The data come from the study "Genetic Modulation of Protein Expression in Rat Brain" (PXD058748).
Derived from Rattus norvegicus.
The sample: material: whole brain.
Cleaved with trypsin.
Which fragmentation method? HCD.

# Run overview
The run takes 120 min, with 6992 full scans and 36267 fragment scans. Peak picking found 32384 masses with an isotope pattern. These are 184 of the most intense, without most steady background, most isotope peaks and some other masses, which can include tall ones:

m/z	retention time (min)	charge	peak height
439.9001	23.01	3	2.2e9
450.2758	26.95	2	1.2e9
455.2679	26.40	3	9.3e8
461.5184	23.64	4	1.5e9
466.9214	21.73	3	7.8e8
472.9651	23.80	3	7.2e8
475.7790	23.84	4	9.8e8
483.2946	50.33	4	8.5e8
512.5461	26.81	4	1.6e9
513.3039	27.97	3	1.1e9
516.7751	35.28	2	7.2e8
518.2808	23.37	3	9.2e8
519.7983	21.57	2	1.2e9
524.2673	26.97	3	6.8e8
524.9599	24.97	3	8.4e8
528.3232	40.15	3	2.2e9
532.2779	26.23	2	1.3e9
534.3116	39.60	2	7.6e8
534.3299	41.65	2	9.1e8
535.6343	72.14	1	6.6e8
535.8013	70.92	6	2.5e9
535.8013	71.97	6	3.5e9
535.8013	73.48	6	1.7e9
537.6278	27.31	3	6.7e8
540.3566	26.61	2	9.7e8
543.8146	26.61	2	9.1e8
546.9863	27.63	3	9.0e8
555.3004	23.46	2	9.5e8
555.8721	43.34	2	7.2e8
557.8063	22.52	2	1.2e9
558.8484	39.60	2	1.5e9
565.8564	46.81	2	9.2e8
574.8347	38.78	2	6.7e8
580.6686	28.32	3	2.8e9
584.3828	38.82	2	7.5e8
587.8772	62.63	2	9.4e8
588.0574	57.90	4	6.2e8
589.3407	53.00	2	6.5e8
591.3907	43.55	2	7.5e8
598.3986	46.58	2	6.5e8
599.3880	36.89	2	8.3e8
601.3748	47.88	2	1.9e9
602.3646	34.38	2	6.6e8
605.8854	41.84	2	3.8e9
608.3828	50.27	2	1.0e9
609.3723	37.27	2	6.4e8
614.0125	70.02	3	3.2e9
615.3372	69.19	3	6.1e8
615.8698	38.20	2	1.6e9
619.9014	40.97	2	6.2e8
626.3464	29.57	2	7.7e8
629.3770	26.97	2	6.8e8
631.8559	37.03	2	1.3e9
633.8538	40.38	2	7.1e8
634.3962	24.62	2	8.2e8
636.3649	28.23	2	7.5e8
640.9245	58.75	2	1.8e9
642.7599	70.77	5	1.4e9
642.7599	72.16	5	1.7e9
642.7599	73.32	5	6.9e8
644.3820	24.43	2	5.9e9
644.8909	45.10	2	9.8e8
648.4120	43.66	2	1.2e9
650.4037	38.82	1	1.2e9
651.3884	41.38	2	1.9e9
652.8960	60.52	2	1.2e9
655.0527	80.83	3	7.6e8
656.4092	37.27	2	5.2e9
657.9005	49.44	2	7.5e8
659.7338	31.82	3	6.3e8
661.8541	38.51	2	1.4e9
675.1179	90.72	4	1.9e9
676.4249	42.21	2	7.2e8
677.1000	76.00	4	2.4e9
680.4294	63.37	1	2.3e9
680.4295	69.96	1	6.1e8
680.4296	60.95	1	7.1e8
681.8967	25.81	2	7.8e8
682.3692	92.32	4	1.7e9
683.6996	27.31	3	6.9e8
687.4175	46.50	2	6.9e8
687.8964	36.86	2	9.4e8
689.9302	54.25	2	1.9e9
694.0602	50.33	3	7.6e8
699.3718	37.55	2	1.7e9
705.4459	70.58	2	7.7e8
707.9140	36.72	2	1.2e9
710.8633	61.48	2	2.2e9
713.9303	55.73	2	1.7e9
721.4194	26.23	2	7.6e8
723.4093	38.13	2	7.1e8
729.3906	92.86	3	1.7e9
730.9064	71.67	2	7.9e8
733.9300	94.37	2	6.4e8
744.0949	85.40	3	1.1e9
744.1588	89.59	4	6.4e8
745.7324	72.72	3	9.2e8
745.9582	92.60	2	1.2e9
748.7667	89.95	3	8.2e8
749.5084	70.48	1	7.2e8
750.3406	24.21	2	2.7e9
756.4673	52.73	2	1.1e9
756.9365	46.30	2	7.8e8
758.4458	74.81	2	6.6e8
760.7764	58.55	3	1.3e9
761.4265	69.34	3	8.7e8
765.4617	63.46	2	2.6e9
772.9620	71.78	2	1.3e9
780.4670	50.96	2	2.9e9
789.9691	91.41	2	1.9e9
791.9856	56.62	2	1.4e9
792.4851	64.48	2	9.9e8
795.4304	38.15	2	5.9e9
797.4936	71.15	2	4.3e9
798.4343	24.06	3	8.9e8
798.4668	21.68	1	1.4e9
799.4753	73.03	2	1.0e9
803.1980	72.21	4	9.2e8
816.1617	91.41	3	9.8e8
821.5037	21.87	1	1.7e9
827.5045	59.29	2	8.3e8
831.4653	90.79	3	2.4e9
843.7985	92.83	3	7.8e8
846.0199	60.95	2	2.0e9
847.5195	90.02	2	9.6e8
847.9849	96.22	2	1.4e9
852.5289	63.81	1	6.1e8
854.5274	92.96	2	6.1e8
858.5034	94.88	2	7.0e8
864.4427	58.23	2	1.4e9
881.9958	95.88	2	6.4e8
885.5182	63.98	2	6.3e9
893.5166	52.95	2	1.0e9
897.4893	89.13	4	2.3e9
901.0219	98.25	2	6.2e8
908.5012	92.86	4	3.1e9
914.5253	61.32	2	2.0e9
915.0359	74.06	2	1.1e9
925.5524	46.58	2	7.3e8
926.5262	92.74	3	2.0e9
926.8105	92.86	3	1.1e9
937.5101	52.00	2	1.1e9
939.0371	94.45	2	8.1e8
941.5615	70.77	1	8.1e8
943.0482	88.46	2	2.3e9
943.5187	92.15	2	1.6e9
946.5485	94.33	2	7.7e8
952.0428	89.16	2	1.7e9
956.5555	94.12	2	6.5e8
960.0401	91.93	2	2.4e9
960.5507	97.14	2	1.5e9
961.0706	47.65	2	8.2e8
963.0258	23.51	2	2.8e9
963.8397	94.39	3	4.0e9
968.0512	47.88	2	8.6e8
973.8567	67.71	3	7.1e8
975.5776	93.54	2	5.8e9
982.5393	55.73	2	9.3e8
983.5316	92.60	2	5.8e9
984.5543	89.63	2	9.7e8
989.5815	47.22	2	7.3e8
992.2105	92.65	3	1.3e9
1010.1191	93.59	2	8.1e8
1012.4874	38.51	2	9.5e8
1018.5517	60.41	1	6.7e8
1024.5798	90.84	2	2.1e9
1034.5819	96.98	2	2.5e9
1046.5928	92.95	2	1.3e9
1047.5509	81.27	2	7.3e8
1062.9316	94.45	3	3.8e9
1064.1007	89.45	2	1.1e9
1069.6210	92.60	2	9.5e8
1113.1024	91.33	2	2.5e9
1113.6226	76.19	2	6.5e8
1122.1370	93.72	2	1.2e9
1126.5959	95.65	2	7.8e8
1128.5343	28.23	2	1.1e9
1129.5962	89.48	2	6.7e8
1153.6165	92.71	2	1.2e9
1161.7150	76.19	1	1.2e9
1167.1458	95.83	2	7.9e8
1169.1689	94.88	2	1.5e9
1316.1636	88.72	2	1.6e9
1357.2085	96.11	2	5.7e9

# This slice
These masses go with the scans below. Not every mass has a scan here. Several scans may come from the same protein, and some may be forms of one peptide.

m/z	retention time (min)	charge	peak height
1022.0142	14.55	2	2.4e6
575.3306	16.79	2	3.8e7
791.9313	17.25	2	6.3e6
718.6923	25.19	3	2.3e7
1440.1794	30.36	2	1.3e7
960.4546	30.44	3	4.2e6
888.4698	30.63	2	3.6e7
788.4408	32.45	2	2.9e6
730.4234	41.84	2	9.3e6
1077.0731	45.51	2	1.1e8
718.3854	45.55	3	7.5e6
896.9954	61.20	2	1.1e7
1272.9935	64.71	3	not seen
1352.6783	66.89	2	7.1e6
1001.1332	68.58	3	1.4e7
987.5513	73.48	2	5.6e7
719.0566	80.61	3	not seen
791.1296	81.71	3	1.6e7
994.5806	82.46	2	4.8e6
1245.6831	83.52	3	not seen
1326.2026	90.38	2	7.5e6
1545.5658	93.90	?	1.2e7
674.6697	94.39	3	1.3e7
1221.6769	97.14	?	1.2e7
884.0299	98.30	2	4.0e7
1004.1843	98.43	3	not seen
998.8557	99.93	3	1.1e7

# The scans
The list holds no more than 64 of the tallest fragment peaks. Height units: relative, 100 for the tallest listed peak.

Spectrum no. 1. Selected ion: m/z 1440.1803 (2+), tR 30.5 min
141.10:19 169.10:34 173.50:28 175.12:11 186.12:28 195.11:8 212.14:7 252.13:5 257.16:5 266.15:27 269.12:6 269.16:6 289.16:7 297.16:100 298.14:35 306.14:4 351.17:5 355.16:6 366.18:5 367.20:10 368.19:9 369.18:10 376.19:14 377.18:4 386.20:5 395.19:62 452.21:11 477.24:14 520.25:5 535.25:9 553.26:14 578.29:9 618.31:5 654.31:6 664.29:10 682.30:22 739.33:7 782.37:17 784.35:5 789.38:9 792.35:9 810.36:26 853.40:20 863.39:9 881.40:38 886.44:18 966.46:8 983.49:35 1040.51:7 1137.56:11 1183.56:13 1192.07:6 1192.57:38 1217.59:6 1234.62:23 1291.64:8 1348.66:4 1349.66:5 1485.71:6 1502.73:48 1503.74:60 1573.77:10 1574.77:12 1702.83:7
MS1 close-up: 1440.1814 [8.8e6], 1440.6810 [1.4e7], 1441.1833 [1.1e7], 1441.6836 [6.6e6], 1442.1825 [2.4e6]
Sequence: (+42.01)-SAPAQPPAEGTEGAAPGGGPPGPPPNTTSNR
How sure: very strong, 99%
Source protein: Vesicle-associated membrane protein 1 (Vamp1, Q63666)
Assigned peaks:
175.12  y1+
289.16  y2+
376.19  y3+
477.24  y4+
578.29  y5+
789.38  y7+
886.44  y8+
983.49  y9+
1040.51  y10+
1137.56  y11+
1234.62  y12+
1291.64  y13+
1348.66  y14+
1502.73  y16+
1573.77  y17+
966.46  y21++
1192.07  y26++
298.14  b3+
369.18  b4+
1217.59  y12-NH3+
1485.71  y16-NH3+
1183.56  y26-NH3++
351.17  b4-H2O+
252.13  internal GPP
266.15  internal PPA
269.12  internal PGGG
297.16  internal PAQ
355.16  internal PAEG
366.18  internal PGGGP
368.19  internal APAQ
395.19  internal PPAE
452.21  internal PPAEG
553.26  internal PPAEGT
1349.66  y14+ 13C
1503.74  y16+ 13C
1574.77  y17+ 13C

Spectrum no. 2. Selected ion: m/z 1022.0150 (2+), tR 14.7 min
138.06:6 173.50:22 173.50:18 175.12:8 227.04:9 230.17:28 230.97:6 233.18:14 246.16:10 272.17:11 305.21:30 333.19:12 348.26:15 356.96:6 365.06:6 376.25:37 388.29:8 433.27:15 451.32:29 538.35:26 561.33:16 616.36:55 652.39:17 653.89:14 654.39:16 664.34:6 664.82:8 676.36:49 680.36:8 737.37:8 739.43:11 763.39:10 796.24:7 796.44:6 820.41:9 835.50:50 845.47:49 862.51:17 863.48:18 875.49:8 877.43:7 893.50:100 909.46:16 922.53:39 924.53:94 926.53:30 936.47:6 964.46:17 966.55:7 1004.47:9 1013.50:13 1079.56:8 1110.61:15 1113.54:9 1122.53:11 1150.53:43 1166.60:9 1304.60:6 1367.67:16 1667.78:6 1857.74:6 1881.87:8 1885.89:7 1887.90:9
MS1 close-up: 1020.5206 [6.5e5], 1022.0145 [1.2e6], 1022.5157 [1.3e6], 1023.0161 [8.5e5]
Sequence: (+304.21)-AGQDSGGSGEPGSNSK(+304.21)
How sure: very strong, 99%
Source protein: Sphingomyelin phosphodiesterase 3 (Smpd3, O35049)
Assigned peaks:
451.32  y1+
538.35  y2+
652.39  y3+
739.43  y4+
796.44  y5+
893.50  y6+
1079.56  y8+
1166.60  y9+
1367.67  y12+
1667.78  y15+
376.25  b1+
433.27  b2+
561.33  b3+
676.36  b4+
763.39  b5+
820.41  b6+
877.43  b7+
964.46  b8+
1150.53  b10+
1304.60  b12+
875.49  y6-H2O+
348.26  a1+
936.47  a8+
1122.53  a10+
1013.50  p-NH3++
305.21  tag ion

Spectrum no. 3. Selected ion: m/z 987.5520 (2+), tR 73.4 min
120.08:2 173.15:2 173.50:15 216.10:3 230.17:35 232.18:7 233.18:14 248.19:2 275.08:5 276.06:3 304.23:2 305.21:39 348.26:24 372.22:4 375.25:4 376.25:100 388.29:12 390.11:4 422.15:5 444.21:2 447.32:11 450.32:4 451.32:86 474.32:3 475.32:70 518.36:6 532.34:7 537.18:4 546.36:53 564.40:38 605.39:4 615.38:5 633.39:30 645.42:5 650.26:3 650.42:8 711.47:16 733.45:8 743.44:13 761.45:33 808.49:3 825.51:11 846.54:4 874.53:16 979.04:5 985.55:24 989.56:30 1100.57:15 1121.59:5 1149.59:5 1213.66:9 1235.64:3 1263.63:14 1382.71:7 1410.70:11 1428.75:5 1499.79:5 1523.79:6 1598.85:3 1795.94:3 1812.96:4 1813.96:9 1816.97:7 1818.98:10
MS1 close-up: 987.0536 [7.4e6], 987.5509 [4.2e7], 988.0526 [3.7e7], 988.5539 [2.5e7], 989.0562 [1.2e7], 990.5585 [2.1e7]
Sequence: (+304.21)-AVASQLDC(+57.02)NFLK(+304.21)
How sure: very strong, 99%
Source protein: 26S proteasome regulatory subunit 10B (Psmc6, A6KDZ6)
Assigned peaks:
451.32  y1+
564.40  y2+
711.47  y3+
825.51  y4+
985.55  y5+
1100.57  y6+
1213.66  y7+
1428.75  y9+
1499.79  y10+
1598.85  y11+
376.25  b1+
475.32  b2+
546.36  b3+
633.39  b4+
761.45  b5+
874.53  b6+
989.56  b7+
1149.59  b8+
1263.63  b9+
1410.70  b10+
1523.79  b11+
808.49  y4-NH3+
615.38  b4-H2O+
743.44  b5-H2O+
348.26  a1+
447.32  a2+
518.36  a3+
605.39  a4+
733.45  a5+
846.54  a6+
1121.59  a8+
1235.64  a9+
1382.71  a10+
979.04  p-NH3++
216.10  internal SQ
275.08  internal C(+57.02)N
276.06  internal DC(+57.02)
390.11  internal DC(+57.02)N
422.15  internal C(+57.02)NF
444.21  internal SQLD
537.18  internal DC(+57.02)NF
120.08  imm. F
305.21  tag ion

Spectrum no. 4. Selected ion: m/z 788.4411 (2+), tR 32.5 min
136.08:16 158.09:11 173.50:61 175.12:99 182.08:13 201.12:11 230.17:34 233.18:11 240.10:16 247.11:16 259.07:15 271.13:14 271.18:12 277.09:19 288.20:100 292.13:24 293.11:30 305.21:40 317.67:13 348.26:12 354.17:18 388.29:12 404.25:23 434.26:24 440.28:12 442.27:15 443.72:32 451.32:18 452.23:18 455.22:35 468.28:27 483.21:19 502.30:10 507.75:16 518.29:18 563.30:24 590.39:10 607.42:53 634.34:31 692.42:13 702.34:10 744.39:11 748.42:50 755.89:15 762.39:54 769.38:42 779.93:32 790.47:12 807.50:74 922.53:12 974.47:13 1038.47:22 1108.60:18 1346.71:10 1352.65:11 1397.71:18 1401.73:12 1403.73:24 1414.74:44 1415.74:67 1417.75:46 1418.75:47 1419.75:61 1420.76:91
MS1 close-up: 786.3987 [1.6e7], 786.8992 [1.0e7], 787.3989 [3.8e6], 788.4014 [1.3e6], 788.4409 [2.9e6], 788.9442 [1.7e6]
Sequence: (+304.21)-YWDAEK(+304.21)R
How sure: strong, 95%
Source protein: Aspartate aminotransferase, cytoplasmic (Got1, P13221)
Assigned peaks:
175.12  y1+
607.42  y2+
807.50  y4+
404.25  y4++
922.53  y5+
1108.60  y6+
468.28  b1+
769.38  b3+
158.09  y1-NH3+
590.39  y2-NH3+
790.47  y4-NH3+
440.28  a1+
779.93  p-NH3++
748.42  internal DAEK(+304.21)
136.08  imm. Y
305.21  tag ion

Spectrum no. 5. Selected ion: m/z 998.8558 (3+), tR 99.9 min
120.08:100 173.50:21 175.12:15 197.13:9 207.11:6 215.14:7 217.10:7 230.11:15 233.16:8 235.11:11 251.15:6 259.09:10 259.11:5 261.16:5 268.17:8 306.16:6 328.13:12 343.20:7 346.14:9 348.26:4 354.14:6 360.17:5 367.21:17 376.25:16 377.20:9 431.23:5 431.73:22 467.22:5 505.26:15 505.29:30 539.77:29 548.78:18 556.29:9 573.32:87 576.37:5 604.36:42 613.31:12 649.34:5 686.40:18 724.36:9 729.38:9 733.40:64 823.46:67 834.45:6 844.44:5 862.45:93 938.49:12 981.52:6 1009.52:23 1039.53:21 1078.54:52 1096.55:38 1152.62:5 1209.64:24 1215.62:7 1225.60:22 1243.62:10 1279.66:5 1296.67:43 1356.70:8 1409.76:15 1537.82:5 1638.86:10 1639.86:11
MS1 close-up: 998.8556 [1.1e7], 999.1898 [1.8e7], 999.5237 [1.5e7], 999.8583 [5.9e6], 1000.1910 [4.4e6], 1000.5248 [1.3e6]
Sequence: (+304.21)-AEVEEFSFITQLSGLTDHLPVAMR
How sure: very strong, 99%
Source protein: Sphingomyelin phosphodiesterase 3 (Smpd3, O35049)
Assigned peaks:
175.12  y1+
306.16  y2+
377.20  y3+
573.32  y5+
686.40  y6+
823.46  y7+
938.49  y8+
1039.53  y9+
1152.62  y10+
1209.64  y11+
1296.67  y12+
1409.76  y13+
1537.82  y14+
1638.86  y15+
376.25  b1+
505.29  b2+
604.36  b3+
733.40  b4+
862.45  b5+
1009.52  b6+
1096.55  b7+
1243.62  b8+
1356.70  b9+
360.17  y3-NH3+
556.29  y5-NH3+
844.44  b5-H2O+
1078.54  b7-H2O+
1225.60  b8-H2O+
348.26  a1+
576.37  a3+
834.45  a5+
981.52  a6+
1215.62  a8+
197.13  internal PV
207.11  internal FS-CO
215.14  internal IT
217.10  internal FS-H2O
230.11  internal TQ
233.16  internal FI-CO
235.11  internal FS
251.15  internal HL
259.09  internal EE
261.16  internal FI
268.17  internal PVA
343.20  internal ITQ
354.14  internal TDH
467.22  internal LTDH
120.08  imm. F
1639.86  y15+ 13C

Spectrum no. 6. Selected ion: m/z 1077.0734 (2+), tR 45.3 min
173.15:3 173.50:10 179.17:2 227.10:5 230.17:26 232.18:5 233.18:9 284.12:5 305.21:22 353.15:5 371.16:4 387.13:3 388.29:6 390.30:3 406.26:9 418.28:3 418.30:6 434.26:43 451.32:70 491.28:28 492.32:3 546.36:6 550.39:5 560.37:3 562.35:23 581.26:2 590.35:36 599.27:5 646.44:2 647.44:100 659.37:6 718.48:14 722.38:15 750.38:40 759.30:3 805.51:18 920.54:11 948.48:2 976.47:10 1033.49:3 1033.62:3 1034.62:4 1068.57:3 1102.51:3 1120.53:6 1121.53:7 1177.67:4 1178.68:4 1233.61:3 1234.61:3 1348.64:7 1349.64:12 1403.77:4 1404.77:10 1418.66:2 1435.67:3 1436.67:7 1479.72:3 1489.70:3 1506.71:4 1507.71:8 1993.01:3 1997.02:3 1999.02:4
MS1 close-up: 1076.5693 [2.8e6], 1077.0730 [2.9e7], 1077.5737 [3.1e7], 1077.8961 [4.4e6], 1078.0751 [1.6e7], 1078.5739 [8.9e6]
Sequence: (+304.21)-EGVC(+57.02)PEGSIDSAPVK(+304.21)
How sure: very strong, 99%
Source protein: Serotransferrin (Tf, P12346)
Assigned peaks:
451.32  y1+
550.39  y2+
647.44  y3+
718.48  y4+
805.51  y5+
920.54  y6+
1033.62  y7+
1177.67  y9+
1403.77  y11+
434.26  b1+
491.28  b2+
590.35  b3+
750.38  b4+
976.47  b6+
1033.49  b7+
1120.53  b8+
1233.61  b9+
1348.64  b10+
1435.67  b11+
1506.71  b12+
1102.51  b8-H2O+
406.26  a1+
562.35  a3+
722.38  a4+
948.48  a6+
1068.57  p-NH3++
227.10  internal PE
284.12  internal PEG
371.16  internal PEGS
387.13  internal C(+57.02)PE
599.27  internal PEGSID
305.21  tag ion
1121.53  b8+ 13C
1178.68  y9+ 13C
1234.61  b9+ 13C

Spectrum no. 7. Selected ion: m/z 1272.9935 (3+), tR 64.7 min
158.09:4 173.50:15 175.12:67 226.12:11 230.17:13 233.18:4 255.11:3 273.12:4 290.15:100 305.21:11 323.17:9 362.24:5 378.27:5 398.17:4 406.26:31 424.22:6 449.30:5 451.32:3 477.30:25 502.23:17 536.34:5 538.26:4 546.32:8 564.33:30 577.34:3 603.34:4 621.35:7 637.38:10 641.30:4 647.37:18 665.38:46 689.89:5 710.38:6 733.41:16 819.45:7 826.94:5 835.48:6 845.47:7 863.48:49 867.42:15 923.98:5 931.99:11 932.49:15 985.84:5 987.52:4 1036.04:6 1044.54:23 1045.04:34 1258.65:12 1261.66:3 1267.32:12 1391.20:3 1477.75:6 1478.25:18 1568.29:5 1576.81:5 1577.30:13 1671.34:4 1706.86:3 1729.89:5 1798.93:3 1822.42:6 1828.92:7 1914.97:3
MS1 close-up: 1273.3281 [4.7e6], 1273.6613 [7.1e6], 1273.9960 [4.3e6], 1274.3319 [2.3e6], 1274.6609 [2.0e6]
Sequence: (+304.21)-TASTPTPPQTGGSLEPQPNGESPQVAVIIRPDDR
How sure: strong, 90%
Source protein: Eukaryotic translation initiation factor 4 gamma 1 (Eif4g1, D3ZU13)
Assigned peaks:
175.12  y1+
290.15  y2+
502.23  y4+
577.34  y10++
689.89  y12++
733.41  y13++
931.99  y17++
1044.54  y19++
1477.75  y28++
1576.81  y30++
406.26  b1+
477.30  b2+
564.33  b3+
665.38  b4+
863.48  b6+
1729.89  b15+
158.09  y1-NH3+
273.12  y2-NH3+
641.30  y5-NH3+
1036.04  y19-NH3++
1568.29  y30-NH3++
546.32  b3-H2O+
647.37  b4-H2O+
845.47  b6-H2O+
378.27  a1+
449.30  a2+
536.34  a3+
637.38  a4+
835.48  a6+
1267.32  p-NH3+++
226.12  internal PQ
323.17  internal PPQ
398.17  internal PNGE
424.22  internal TPPQ
538.26  internal PPQTGG
305.21  tag ion
932.49  y17++ 13C
1045.04  y19++ 13C
1478.25  y28++ 13C
1577.30  y30++ 13C

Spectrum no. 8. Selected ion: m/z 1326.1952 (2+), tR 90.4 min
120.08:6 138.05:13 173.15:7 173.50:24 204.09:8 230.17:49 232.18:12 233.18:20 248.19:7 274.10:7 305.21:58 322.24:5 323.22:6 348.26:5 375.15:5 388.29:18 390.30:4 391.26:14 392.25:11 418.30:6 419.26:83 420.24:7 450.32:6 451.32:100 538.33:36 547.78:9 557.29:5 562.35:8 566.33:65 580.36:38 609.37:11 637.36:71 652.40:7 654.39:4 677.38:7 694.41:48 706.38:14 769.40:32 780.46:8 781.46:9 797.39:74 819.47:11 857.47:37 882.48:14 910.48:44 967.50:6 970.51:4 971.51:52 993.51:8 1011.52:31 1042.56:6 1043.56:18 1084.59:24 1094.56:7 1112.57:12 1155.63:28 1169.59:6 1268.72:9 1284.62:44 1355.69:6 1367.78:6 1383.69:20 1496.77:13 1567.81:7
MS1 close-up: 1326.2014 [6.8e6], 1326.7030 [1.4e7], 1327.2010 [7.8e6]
Sequence: (+304.21)-NFAC(+57.02)LTTGDVIAINYNEK(+304.21)
How sure: strong, 90%
Source protein: Ubiquitin recognition factor in ER-associated degradation protein 1 (Ufd1, Q9ES53)
Assigned peaks:
451.32  y1+
580.36  y2+
694.41  y3+
857.47  y4+
971.51  y5+
1084.59  y6+
1155.63  y7+
1268.72  y8+
1367.78  y9+
419.26  b1+
566.33  b2+
637.36  b3+
797.39  b4+
910.48  b5+
1011.52  b6+
1112.57  b7+
1169.59  b8+
1284.62  b9+
1383.69  b10+
1496.77  b11+
1567.81  b12+
562.35  y2-H2O+
677.38  y3-NH3+
993.51  b6-H2O+
1094.56  b7-H2O+
391.26  a1+
538.33  a2+
609.37  a3+
769.40  a4+
882.48  a5+
1355.69  a10+
274.10  internal TGD
375.15  internal TTGD
120.08  imm. F
305.21  tag ion

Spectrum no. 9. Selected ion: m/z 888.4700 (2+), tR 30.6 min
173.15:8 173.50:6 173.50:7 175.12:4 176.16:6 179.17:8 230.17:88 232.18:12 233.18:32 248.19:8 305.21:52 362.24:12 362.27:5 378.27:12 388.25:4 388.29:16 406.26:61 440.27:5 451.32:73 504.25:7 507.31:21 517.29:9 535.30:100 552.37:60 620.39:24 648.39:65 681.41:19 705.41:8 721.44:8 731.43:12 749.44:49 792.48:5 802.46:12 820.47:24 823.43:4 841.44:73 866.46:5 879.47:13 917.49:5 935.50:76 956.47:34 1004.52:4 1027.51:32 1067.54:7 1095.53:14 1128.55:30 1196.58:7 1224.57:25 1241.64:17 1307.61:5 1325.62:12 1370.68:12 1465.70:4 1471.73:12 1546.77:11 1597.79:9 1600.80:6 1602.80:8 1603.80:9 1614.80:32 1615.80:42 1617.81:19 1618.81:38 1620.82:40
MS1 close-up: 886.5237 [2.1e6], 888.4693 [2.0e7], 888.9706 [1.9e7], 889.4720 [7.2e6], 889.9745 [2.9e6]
Sequence: (+304.21)-TELTADC(+57.02)ETK(+304.21)
How sure: very strong, 99%
Source protein: T-kininogen 2 (P08932) (or a close relative)
Assigned peaks:
451.32  y1+
552.37  y2+
681.41  y3+
841.44  y4+
956.47  y5+
1027.51  y6+
1128.55  y7+
1241.64  y8+
1370.68  y9+
406.26  b1+
535.30  b2+
648.39  b3+
749.44  b4+
820.47  b5+
935.50  b6+
1095.53  b7+
1224.57  b8+
1325.62  b9+
823.43  y4-H2O+
517.29  b2-H2O+
731.43  b4-H2O+
802.46  b5-H2O+
917.49  b6-H2O+
1307.61  b9-H2O+
378.27  a1+
507.31  a2+
620.39  a3+
721.44  a4+
792.48  a5+
1067.54  a7+
1196.58  a8+
879.47  p-H2O++
305.21  tag ion

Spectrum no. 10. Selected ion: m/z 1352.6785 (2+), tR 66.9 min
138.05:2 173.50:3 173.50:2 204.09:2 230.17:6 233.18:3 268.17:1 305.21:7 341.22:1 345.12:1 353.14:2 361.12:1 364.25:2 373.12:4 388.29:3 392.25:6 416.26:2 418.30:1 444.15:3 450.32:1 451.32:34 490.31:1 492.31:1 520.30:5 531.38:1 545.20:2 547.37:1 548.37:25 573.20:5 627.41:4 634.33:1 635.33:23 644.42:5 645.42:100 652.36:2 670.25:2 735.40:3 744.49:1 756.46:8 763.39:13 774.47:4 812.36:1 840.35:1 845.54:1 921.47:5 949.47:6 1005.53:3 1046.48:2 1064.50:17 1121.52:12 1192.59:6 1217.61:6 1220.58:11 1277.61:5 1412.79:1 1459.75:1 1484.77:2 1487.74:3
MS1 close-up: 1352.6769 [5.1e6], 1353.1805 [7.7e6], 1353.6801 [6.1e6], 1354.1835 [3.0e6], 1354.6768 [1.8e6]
Sequence: (+304.21)-SQDQWDGVGPLPDC(+57.02)AEPPK(+304.21)
How sure: very strong, 99%
Source protein: RCG53354 (rCG_53354, A6JMY4)
Assigned peaks:
451.32  y1+
548.37  y2+
645.42  y3+
774.47  y4+
1005.53  y6+
1217.61  y8+
1484.77  y11+
392.25  b1+
520.30  b2+
635.33  b3+
763.39  b4+
949.47  b5+
1064.50  b6+
1121.52  b7+
1220.58  b8+
1277.61  b9+
1487.74  b11+
627.41  y3-H2O+
756.46  y4-H2O+
1046.48  b6-H2O+
364.25  a1+
492.31  a2+
735.40  a4+
921.47  a5+
1192.59  a8+
1459.75  a11+
268.17  internal GPL
361.12  internal C(+57.02)AE
373.12  internal PDC(+57.02)
444.15  internal PDC(+57.02)A
545.20  internal DQWD
573.20  internal PDC(+57.02)AE
670.25  internal PDC(+57.02)AEP
305.21  tag ion

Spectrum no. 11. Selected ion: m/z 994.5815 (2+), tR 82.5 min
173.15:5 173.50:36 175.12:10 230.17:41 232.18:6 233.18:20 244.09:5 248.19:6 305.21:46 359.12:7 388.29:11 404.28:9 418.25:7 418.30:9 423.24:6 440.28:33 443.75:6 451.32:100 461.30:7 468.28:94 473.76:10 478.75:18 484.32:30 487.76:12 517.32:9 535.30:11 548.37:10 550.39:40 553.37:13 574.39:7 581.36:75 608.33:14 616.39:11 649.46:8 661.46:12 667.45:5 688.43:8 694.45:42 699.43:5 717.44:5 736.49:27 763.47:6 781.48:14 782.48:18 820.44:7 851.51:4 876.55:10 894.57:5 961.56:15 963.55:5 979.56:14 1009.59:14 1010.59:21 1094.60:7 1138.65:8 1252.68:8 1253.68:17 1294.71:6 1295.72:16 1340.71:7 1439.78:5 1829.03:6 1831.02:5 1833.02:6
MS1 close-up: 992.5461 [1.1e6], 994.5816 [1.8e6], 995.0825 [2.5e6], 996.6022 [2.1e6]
Sequence: (+304.21)-YIISLDQDSVVK(+304.21)
How sure: very strong, 99%
Source protein: Prostaglandin F2 receptor negative regulator (Ptgfrn, Q62786)
Assigned peaks:
451.32  y1+
550.39  y2+
649.46  y3+
736.49  y4+
851.51  y5+
1094.60  y7+
1294.71  y9+
468.28  b1+
581.36  b2+
694.45  b3+
781.48  b4+
894.57  b5+
1009.59  b6+
1252.68  b8+
961.56  y6-H2O+
763.47  b4-H2O+
876.55  b5-H2O+
440.28  a1+
553.37  a2+
244.09  internal DQ
359.12  internal DQD
305.21  tag ion

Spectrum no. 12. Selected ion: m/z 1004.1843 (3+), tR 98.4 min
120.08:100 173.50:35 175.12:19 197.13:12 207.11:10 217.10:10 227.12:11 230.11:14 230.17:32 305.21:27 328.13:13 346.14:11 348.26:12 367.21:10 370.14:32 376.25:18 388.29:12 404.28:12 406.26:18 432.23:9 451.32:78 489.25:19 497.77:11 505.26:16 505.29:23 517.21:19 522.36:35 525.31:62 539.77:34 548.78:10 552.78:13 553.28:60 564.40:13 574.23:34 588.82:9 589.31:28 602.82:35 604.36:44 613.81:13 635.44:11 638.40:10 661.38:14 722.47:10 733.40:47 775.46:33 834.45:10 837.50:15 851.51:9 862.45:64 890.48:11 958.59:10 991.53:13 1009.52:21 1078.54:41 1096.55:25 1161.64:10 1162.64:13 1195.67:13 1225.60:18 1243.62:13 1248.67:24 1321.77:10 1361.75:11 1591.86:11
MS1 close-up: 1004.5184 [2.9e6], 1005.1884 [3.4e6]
Compared with scan 5, this peptide measures about 15.99 Da heavier. Shared peaks include that scan's b2+, b3+, b4+, b5+, b6+, b7+, b8+ and y1+. Shifted by that mass: that scan's y5+ to 589.31.
Sequence: (+304.21)-AEVEEFSFITQLSGLTDHLPVAM(+15.99)R
How sure: strong, 90%
Source protein: Sphingomyelin phosphodiesterase 3 (Smpd3, O35049)
Assigned peaks:
175.12  y1+
589.31  y5+
376.25  b1+
505.29  b2+
604.36  b3+
733.40  b4+
862.45  b5+
1009.52  b6+
1096.55  b7+
1243.62  b8+
525.31  y5-CH4SO+
638.40  y6-CH4SO+
775.46  y7-CH4SO+
890.48  y8-CH4SO+
991.53  y9-CH4SO+
1161.64  y11-CH4SO+
1248.67  y12-CH4SO+
1361.75  y13-CH4SO+
1078.54  b7-H2O+
1225.60  b8-H2O+
348.26  a1+
834.45  a5+
120.08  imm. F
305.21  tag ion
1162.64  y11-CH4SO+ 13C

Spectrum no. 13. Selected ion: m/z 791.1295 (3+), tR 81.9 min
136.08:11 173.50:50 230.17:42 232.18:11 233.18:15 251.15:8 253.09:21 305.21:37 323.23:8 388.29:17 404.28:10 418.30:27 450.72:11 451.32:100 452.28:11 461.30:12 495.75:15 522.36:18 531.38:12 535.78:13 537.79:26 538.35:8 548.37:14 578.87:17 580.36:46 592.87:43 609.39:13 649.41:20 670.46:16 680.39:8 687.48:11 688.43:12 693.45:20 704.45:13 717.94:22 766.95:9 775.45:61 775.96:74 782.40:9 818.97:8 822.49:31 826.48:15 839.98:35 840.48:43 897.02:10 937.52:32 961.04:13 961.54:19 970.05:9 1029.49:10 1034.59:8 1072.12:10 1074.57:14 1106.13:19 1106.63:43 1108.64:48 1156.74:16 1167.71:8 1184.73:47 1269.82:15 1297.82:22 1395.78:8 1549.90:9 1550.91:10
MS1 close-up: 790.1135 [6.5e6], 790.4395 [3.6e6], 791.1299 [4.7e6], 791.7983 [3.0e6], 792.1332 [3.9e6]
Sequence: (+304.21)-LLRPSLAELHDELEK(+304.21)
How sure: very strong, 99%
Source protein: Solute carrier family 12 member 2 (Slc12a2, E9PTX9)
Assigned peaks:
451.32  y1+
580.36  y2+
693.45  y3+
822.49  y4+
937.52  y5+
1074.57  y6+
537.79  y6++
418.30  b1+
531.38  b2+
687.48  b3+
1184.73  b8+
592.87  b8++
1297.82  b9+
649.41  b9++
717.94  b10++
1549.90  b11+
775.45  b11++
839.98  b12++
961.04  b14++
670.46  b3-NH3+
1167.71  b8-NH3+
766.95  b11-NH3++
1156.74  a8+
1269.82  a9+
251.15  internal LH
253.09  internal HD
305.21  tag ion
775.96  b11++ 13C
840.48  b12++ 13C
961.54  b14++ 13C
1550.91  b11+ 13C

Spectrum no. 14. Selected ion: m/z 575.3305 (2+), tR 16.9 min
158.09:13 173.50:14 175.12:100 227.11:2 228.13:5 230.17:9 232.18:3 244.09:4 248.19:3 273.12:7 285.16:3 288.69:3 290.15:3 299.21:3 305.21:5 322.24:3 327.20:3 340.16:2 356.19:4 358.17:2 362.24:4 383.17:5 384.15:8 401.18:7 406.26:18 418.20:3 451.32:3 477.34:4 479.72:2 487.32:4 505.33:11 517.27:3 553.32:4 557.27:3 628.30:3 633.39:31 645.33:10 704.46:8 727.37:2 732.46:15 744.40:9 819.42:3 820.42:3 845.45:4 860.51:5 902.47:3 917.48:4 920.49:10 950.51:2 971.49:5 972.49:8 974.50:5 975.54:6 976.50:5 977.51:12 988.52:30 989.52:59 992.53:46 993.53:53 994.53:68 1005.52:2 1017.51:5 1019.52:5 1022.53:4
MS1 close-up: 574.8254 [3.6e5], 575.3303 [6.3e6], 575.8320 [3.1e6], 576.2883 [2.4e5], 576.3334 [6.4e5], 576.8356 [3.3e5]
Sequence: (+304.21)-TVAGVQDR
How sure: very strong, 99%
Source protein: Protein tweety homolog (Ttyh3, A0A0G2K0W3)
Assigned peaks:
175.12  y1+
290.15  y2+
418.20  y3+
517.27  y4+
645.33  y6+
744.40  y7+
406.26  b1+
505.33  b2+
633.39  b4+
732.46  b5+
860.51  b6+
975.54  b7+
158.09  y1-NH3+
273.12  y2-NH3+
401.18  y3-NH3+
557.27  y5-NH3+
628.30  y6-NH3+
727.37  y7-NH3+
487.32  b2-H2O+
477.34  a2+
704.46  a5+
228.13  internal VAG
285.16  internal GVQ
327.20  internal VAGV
356.19  internal AGVQ
305.21  tag ion

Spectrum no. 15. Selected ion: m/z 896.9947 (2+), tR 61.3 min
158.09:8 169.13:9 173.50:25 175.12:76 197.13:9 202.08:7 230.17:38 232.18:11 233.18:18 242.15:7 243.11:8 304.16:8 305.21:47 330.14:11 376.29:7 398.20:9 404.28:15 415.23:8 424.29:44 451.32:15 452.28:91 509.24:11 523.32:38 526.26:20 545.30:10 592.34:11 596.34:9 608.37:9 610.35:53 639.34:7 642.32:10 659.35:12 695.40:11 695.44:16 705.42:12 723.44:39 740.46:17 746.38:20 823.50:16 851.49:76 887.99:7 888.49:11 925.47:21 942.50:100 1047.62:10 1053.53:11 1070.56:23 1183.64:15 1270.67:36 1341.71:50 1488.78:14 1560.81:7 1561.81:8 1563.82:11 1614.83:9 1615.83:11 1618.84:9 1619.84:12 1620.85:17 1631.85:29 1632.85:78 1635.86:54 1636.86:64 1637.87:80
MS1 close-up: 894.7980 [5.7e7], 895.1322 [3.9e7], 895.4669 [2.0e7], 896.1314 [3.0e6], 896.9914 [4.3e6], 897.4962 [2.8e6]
Sequence: (+304.21)-FASLQPVSNQIER
How sure: very strong, 99%
Source protein: Ubiquitin carboxyl-terminal hydrolase CYLD (Cyld, Q66H62)
Assigned peaks:
175.12  y1+
304.16  y2+
545.30  y4+
659.35  y5+
746.38  y6+
942.50  y8+
1070.56  y9+
1183.64  y10+
1270.67  y11+
1341.71  y12+
452.28  b1+
523.32  b2+
610.35  b3+
723.44  b4+
851.49  b5+
1047.62  b7+
158.09  y1-NH3+
642.32  y5-NH3+
925.47  y8-NH3+
1053.53  y9-NH3+
592.34  b3-H2O+
705.42  b4-H2O+
424.29  a1+
695.44  a4+
823.50  a5+
887.99  p-H2O++
888.49  p-NH3++
169.13  internal PV-CO
197.13  internal PV
202.08  internal SN
242.15  internal LQ
243.11  internal NQ
330.14  internal SNQ
398.20  internal PVSN
526.26  internal PVSNQ
639.34  internal PVSNQI
305.21  tag ion

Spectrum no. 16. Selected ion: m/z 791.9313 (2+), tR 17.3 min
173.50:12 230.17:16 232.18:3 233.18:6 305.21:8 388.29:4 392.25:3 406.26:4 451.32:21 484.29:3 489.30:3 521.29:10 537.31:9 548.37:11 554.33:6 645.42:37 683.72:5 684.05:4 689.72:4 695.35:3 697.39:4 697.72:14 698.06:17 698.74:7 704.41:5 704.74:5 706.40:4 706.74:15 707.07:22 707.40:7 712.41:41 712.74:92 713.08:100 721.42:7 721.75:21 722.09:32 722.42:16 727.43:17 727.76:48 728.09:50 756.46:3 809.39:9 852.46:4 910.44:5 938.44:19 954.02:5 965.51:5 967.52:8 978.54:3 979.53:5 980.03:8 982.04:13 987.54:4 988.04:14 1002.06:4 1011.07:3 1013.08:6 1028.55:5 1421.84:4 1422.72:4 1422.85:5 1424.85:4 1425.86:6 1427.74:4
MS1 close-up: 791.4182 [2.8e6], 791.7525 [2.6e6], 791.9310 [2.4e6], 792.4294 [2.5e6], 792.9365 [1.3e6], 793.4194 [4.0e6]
Sequence: (+304.21)-TDSSNEPPK(+304.21)
How sure: strong, 90%
Source protein: Kinesin-like protein (Kif3a, A0A8I6AP89)
Assigned peaks:
451.32  y1+
548.37  y2+
645.42  y3+
406.26  b1+
521.29  b2+
695.35  b4+
809.39  b5+
938.44  b6+
756.46  y4-H2O+
910.44  a6+
305.21  tag ion

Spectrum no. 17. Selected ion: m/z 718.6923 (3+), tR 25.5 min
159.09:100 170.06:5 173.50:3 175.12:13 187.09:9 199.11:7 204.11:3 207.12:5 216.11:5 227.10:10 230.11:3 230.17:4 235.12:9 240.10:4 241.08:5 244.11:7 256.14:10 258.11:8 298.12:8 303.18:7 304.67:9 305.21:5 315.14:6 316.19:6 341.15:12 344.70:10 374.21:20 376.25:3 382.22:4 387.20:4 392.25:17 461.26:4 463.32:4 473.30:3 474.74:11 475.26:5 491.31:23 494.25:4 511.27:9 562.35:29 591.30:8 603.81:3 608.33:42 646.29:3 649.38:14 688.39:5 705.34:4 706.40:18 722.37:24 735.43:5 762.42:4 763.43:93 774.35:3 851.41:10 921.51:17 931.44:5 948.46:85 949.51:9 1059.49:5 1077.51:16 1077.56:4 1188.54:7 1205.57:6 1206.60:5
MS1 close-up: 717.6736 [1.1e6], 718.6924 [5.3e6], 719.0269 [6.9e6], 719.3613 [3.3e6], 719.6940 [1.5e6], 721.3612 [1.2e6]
Sequence: (+304.21)-SVASGGWQEPENPHAQR
How sure: very strong, 99%
Source protein: Dynactin subunit 4 (Dctn4, Q9QUR2)
Assigned peaks:
175.12  y1+
303.18  y2+
374.21  y3+
511.27  y4+
256.14  y4++
608.33  y5+
304.67  y5++
722.37  y6+
851.41  y7+
948.46  y8+
474.74  y8++
1077.51  y9+
1205.57  y10+
392.25  b1+
491.31  b2+
562.35  b3+
649.38  b4+
706.40  b5+
763.43  b6+
949.51  b7+
1077.56  b8+
1206.60  b9+
494.25  y4-NH3+
591.30  y5-NH3+
705.34  y6-NH3+
931.44  y8-NH3+
1059.49  y9-H2O+
1188.54  y10-NH3+
473.30  b2-H2O+
688.39  b5-H2O+
463.32  a2+
735.43  a6+
921.51  a7+
199.11  internal EP-CO
207.12  internal PH-CO
216.11  internal GW-CO
227.10  internal EP
230.11  internal QE-CO
235.12  internal PH
240.10  internal QE-H2O
244.11  internal GW
258.11  internal QE
315.14  internal WQ
341.15  internal PEN
646.29  internal PENPHA
159.09  imm. W
305.21  tag ion

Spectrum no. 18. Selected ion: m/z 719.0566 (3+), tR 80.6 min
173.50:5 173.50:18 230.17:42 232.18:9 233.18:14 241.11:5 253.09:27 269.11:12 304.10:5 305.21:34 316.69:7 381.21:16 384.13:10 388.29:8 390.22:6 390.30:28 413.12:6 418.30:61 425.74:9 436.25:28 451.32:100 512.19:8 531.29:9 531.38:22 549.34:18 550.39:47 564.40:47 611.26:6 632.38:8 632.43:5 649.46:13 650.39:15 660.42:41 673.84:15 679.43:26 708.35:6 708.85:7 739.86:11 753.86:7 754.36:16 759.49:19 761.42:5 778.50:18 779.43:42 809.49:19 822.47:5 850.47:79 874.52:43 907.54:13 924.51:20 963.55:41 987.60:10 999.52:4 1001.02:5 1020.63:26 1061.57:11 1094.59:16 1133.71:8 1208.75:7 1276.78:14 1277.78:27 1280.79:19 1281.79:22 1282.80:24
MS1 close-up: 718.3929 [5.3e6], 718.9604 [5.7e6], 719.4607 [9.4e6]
Sequence: (+304.21)-MLTEAIMHDC(+57.02)VVK(+304.21)
How sure: very strong, 99%
Source protein: Eukaryotic translation initiation factor 4 gamma 1 (Eif4g1, D3ZU13)
Assigned peaks:
451.32  y1+
550.39  y2+
649.46  y3+
809.49  y4+
924.51  y5+
1061.57  y6+
531.29  y6++
436.25  b1+
549.34  b2+
650.39  b3+
779.43  b4+
850.47  b5+
963.55  b6+
1094.59  b7+
673.84  b9++
753.86  b10++
632.43  y3-NH3+
632.38  b3-H2O+
761.42  b4-H2O+
822.47  a5+
384.13  internal MHD
413.12  internal HDC(+57.02)
512.19  internal HDC(+57.02)V
305.21  tag ion
Probably mixed in: (+304.21)-ILEVDLK(+304.21), charge 2, m/z 719.46; its peaks: b2+ 531.38, y2+ 564.40, b3+ 660.42, y3+ 679.43, b4+ 759.49, y4+ 778.50, b5+ 874.52, y5+ 907.54, b6+ 987.60, y6+ 1020.63

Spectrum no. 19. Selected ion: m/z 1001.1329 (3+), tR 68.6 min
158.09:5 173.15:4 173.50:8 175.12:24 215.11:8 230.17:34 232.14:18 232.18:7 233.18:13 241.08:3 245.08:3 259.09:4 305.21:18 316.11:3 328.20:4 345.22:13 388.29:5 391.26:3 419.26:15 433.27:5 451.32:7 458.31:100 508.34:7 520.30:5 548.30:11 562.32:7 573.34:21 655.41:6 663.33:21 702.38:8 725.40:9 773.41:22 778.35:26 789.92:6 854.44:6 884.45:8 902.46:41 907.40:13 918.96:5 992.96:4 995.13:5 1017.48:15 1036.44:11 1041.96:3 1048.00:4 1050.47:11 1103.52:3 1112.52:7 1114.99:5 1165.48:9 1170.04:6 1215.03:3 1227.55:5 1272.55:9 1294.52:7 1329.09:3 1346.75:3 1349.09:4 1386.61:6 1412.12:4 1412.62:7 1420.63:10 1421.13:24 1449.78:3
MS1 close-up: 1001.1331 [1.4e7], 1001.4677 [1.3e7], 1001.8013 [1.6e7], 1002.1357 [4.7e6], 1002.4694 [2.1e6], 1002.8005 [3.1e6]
Sequence: (+304.21)-NEDDEEEEEEK(+304.21)DEAEDLLGR
How sure: very strong, 99%
Source protein: FACT complex subunit (Supt16h, D4A4J0)
Assigned peaks:
175.12  y1+
232.14  y2+
345.22  y3+
458.31  y4+
573.34  y5+
702.38  y6+
773.41  y7+
902.46  y8+
1017.48  y9+
1449.78  y10+
725.40  y10++
789.92  y11++
854.44  y12++
918.96  y13++
1048.00  y15++
1112.52  y16++
1170.04  y17++
1227.55  y18++
419.26  b1+
548.30  b2+
663.33  b3+
778.35  b4+
907.40  b5+
1036.44  b6+
1165.48  b7+
1294.52  b8+
992.96  b11++
1050.47  b12++
1114.99  b13++
1215.03  b15++
1272.55  b16++
1329.09  b17++
158.09  y1-NH3+
215.11  y2-NH3+
328.20  y3-NH3+
884.45  y8-H2O+
1103.52  y16-H2O++
1041.96  b12-NH3++
391.26  a1+
520.30  a2+
995.13  p-H2O+++
241.08  internal EE-H2O
245.08  internal ED
259.09  internal EE
316.11  internal DEA
305.21  tag ion

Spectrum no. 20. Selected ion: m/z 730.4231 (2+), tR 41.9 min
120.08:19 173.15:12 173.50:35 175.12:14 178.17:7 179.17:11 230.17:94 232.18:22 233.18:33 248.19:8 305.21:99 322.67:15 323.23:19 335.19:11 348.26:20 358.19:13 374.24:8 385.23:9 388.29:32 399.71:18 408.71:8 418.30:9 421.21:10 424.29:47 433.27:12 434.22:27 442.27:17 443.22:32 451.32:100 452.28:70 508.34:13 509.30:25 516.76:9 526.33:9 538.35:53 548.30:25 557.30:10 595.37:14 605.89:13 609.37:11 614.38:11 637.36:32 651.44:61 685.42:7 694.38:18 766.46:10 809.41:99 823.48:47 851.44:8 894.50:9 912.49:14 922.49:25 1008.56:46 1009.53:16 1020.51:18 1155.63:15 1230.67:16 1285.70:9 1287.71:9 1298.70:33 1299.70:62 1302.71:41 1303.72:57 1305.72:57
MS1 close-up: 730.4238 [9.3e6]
Sequence: (+304.21)-FGQGDLSK(+304.21)
How sure: very strong, 99%
Source protein: E3 SUMO-protein ligase RanBP2 (Ranbp2, A0A8I5YC36)
Assigned peaks:
451.32  y1+
538.35  y2+
651.44  y3+
766.46  y4+
823.48  y5+
1008.56  y7+
452.28  b1+
509.30  b2+
637.36  b3+
694.38  b4+
809.41  b5+
922.49  b6+
1009.53  b7+
424.29  a1+
609.37  a3+
894.50  a6+
120.08  imm. F
305.21  tag ion

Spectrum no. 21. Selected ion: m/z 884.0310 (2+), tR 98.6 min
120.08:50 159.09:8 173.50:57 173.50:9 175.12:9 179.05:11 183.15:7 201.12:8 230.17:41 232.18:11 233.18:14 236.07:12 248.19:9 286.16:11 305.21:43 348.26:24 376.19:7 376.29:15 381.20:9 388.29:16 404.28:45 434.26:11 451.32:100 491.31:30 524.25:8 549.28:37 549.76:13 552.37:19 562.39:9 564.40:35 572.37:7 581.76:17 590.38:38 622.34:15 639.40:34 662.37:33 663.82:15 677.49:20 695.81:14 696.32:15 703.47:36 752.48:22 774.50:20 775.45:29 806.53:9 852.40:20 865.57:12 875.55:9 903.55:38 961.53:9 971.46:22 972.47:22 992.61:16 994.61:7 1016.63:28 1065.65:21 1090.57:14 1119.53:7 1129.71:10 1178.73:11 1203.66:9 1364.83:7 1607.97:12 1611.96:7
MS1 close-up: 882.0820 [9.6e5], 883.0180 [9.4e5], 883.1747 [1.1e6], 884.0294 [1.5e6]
Sequence: (+304.21)-EDLIWEILK(+304.21)
How sure: very strong, 99%
Source protein: Serotransferrin (Tf, P12346)
Assigned peaks:
451.32  y1+
564.40  y2+
677.49  y3+
806.53  y4+
992.61  y5+
434.26  b1+
549.28  b2+
662.37  b3+
775.45  b4+
961.53  b5+
1090.57  b6+
1203.66  b7+
159.09  imm. W
305.21  tag ion

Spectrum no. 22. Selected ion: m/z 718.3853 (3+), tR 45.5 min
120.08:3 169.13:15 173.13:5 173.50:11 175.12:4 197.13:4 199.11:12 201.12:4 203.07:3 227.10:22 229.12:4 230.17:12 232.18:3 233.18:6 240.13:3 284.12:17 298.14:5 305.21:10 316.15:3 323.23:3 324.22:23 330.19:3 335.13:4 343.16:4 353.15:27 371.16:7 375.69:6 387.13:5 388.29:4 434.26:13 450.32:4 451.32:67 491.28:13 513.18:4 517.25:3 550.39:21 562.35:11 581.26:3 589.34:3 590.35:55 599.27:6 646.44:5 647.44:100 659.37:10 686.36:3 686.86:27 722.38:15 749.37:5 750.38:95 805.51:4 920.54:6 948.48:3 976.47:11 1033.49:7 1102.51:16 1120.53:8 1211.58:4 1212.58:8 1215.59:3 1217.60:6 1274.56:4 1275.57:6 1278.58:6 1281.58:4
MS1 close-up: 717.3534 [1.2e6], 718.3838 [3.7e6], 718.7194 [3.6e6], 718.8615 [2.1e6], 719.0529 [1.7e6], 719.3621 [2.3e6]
Same neutral mass as scan 6, at another charge and at about the same time. The peaks in common include that scan's b6+, b7+, b8+, y1+, y2+, y3+, y5+ and y6+.
Sequence: (+304.21)-EGVC(+57.02)PEGSIDSAPVK(+304.21)
How sure: very strong, 99%
Source protein: Serotransferrin (Tf, P12346)
Assigned peaks:
451.32  y1+
550.39  y2+
647.44  y3+
324.22  y3++
805.51  y5+
920.54  y6+
589.34  y9++
434.26  b1+
491.28  b2+
590.35  b3+
750.38  b4+
976.47  b6+
1033.49  b7+
1120.53  b8+
1102.51  b8-H2O+
1215.59  b9-H2O+
562.35  a3+
722.38  a4+
948.48  a6+
169.13  internal PV-CO
173.13  internal SI-CO
197.13  internal PV
199.11  internal PE-CO
201.12  internal SI
203.07  internal DS
227.10  internal PE
229.12  internal ID
284.12  internal PEG
298.14  internal SID-H2O
316.15  internal SID
371.16  internal PEGS
387.13  internal C(+57.02)PE
599.27  internal PEGSID
305.21  tag ion

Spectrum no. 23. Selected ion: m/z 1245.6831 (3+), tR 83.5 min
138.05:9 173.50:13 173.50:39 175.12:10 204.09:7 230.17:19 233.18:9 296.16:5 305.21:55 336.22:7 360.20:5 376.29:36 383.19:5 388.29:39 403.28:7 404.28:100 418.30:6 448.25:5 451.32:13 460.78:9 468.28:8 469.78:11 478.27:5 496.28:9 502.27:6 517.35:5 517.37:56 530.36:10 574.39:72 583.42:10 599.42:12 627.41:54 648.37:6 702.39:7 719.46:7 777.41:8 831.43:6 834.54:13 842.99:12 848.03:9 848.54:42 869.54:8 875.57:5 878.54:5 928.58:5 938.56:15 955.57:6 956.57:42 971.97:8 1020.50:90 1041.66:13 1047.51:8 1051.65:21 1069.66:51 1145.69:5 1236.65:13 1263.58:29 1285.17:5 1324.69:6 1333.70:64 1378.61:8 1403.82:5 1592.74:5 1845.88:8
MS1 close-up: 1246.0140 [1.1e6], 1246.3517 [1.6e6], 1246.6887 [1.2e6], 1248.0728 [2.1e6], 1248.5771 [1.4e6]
Sequence: (+304.21)-VLGPPTSIPPK(+304.21)PPGPVTIDSESEETVAAGQR
How sure: very strong, 99%
Source protein: peptidylprolyl isomerase (Fkbp15, A0A8I6A7U0)
Assigned peaks:
175.12  y1+
360.20  y3+
502.27  y5+
702.39  y7+
831.43  y8+
1047.51  y10+
1263.58  y12+
1378.61  y13+
1592.74  y15+
1845.88  y18+
971.97  y19++
1020.50  y20++
1236.65  y21++
1285.17  y22++
1333.70  y23++
404.28  b1+
517.37  b2+
574.39  b3+
869.54  b6+
956.57  b7+
1069.66  b8+
848.54  b11++
1324.69  y23-H2O++
938.56  b7-H2O+
1051.65  b8-H2O+
376.29  a1+
928.58  a7+
1041.66  a8+
296.16  internal PPT
383.19  internal PPTS
448.25  internal PPGPV
496.28  internal PPTSI
530.36  internal PK(+304.21)
627.41  internal PPK(+304.21)
878.54  internal PPK(+304.21)PPG
305.21  tag ion

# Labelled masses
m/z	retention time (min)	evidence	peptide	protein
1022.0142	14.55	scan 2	(+304.21)-AGQDSGGSGEPGSNSK(+304.21)	Smpd3
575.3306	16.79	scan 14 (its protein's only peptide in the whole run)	(+304.21)-TVAGVQDR	Ttyh3 (rests on one peptide)
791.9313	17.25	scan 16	(+304.21)-TDSSNEPPK(+304.21)	Kif3a
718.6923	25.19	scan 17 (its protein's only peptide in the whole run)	(+304.21)-SVASGGWQEPENPHAQR	Dctn4 (rests on one peptide)
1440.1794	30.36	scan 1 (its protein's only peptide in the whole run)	(+42.01)-SAPAQPPAEGTEGAAPGGGPPGPPPNTTSNR	Vamp1 (rests on one peptide)
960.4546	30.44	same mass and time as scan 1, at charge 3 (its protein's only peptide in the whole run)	(+42.01)-SAPAQPPAEGTEGAAPGGGPPGPPPNTTSNR	Vamp1 (rests on one peptide)
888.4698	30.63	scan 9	(+304.21)-TELTADC(+57.02)ETK(+304.21)	T-kininogen 2 (P08932) (or a close relative)
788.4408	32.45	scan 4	(+304.21)-YWDAEK(+304.21)R	Got1
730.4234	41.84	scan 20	(+304.21)-FGQGDLSK(+304.21)	Ranbp2
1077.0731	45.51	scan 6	(+304.21)-EGVC(+57.02)PEGSIDSAPVK(+304.21)	Tf
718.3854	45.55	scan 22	(+304.21)-EGVC(+57.02)PEGSIDSAPVK(+304.21)	Tf
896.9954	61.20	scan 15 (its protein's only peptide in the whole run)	(+304.21)-FASLQPVSNQIER	Cyld (rests on one peptide)
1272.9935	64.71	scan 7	(+304.21)-TASTPTPPQTGGSLEPQPNGESPQVAVIIRPDDR	Eif4g1
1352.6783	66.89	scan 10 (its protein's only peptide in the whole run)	(+304.21)-SQDQWDGVGPLPDC(+57.02)AEPPK(+304.21)	RCG53354 (A6JMY4) (rests on one peptide)
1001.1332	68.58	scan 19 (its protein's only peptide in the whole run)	(+304.21)-NEDDEEEEEEK(+304.21)DEAEDLLGR	Supt16h (rests on one peptide)
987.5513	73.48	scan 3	(+304.21)-AVASQLDC(+57.02)NFLK(+304.21)	Psmc6
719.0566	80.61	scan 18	(+304.21)-MLTEAIMHDC(+57.02)VVK(+304.21)	Eif4g1
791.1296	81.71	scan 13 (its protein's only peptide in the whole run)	(+304.21)-LLRPSLAELHDELEK(+304.21)	Slc12a2 (rests on one peptide)
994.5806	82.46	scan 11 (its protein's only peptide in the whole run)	(+304.21)-YIISLDQDSVVK(+304.21)	Ptgfrn (rests on one peptide)
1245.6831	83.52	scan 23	(+304.21)-VLGPPTSIPPK(+304.21)PPGPVTIDSESEETVAAGQR	Fkbp15
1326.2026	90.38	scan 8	(+304.21)-NFAC(+57.02)LTTGDVIAINYNEK(+304.21)	Ufd1
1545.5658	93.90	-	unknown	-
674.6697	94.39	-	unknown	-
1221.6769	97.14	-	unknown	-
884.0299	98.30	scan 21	(+304.21)-EDLIWEILK(+304.21)	Tf
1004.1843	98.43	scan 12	(+304.21)-AEVEEFSFITQLSGLTDHLPVAM(+15.99)R	Smpd3
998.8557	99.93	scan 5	(+304.21)-AEVEEFSFITQLSGLTDHLPVAMR	Smpd3

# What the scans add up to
- Scans 2, 5 and 12: 2 peptides of Sphingomyelin phosphodiesterase 3 (Smpd3, O35049). These scans cover residues 305-320 and 622-645 of its 655 residues.
- Scans 6, 21 and 22: 2 peptides of Serotransferrin (Tf, P12346). These scans cover residues 279-287 and 347-361 of its 698 residues.
- Scans 7 and 18: 2 peptides of Eukaryotic translation initiation factor 4 gamma 1 (Eif4g1, D3ZU13). These scans cover residues 209-242 and 913-925 of its 1599 residues.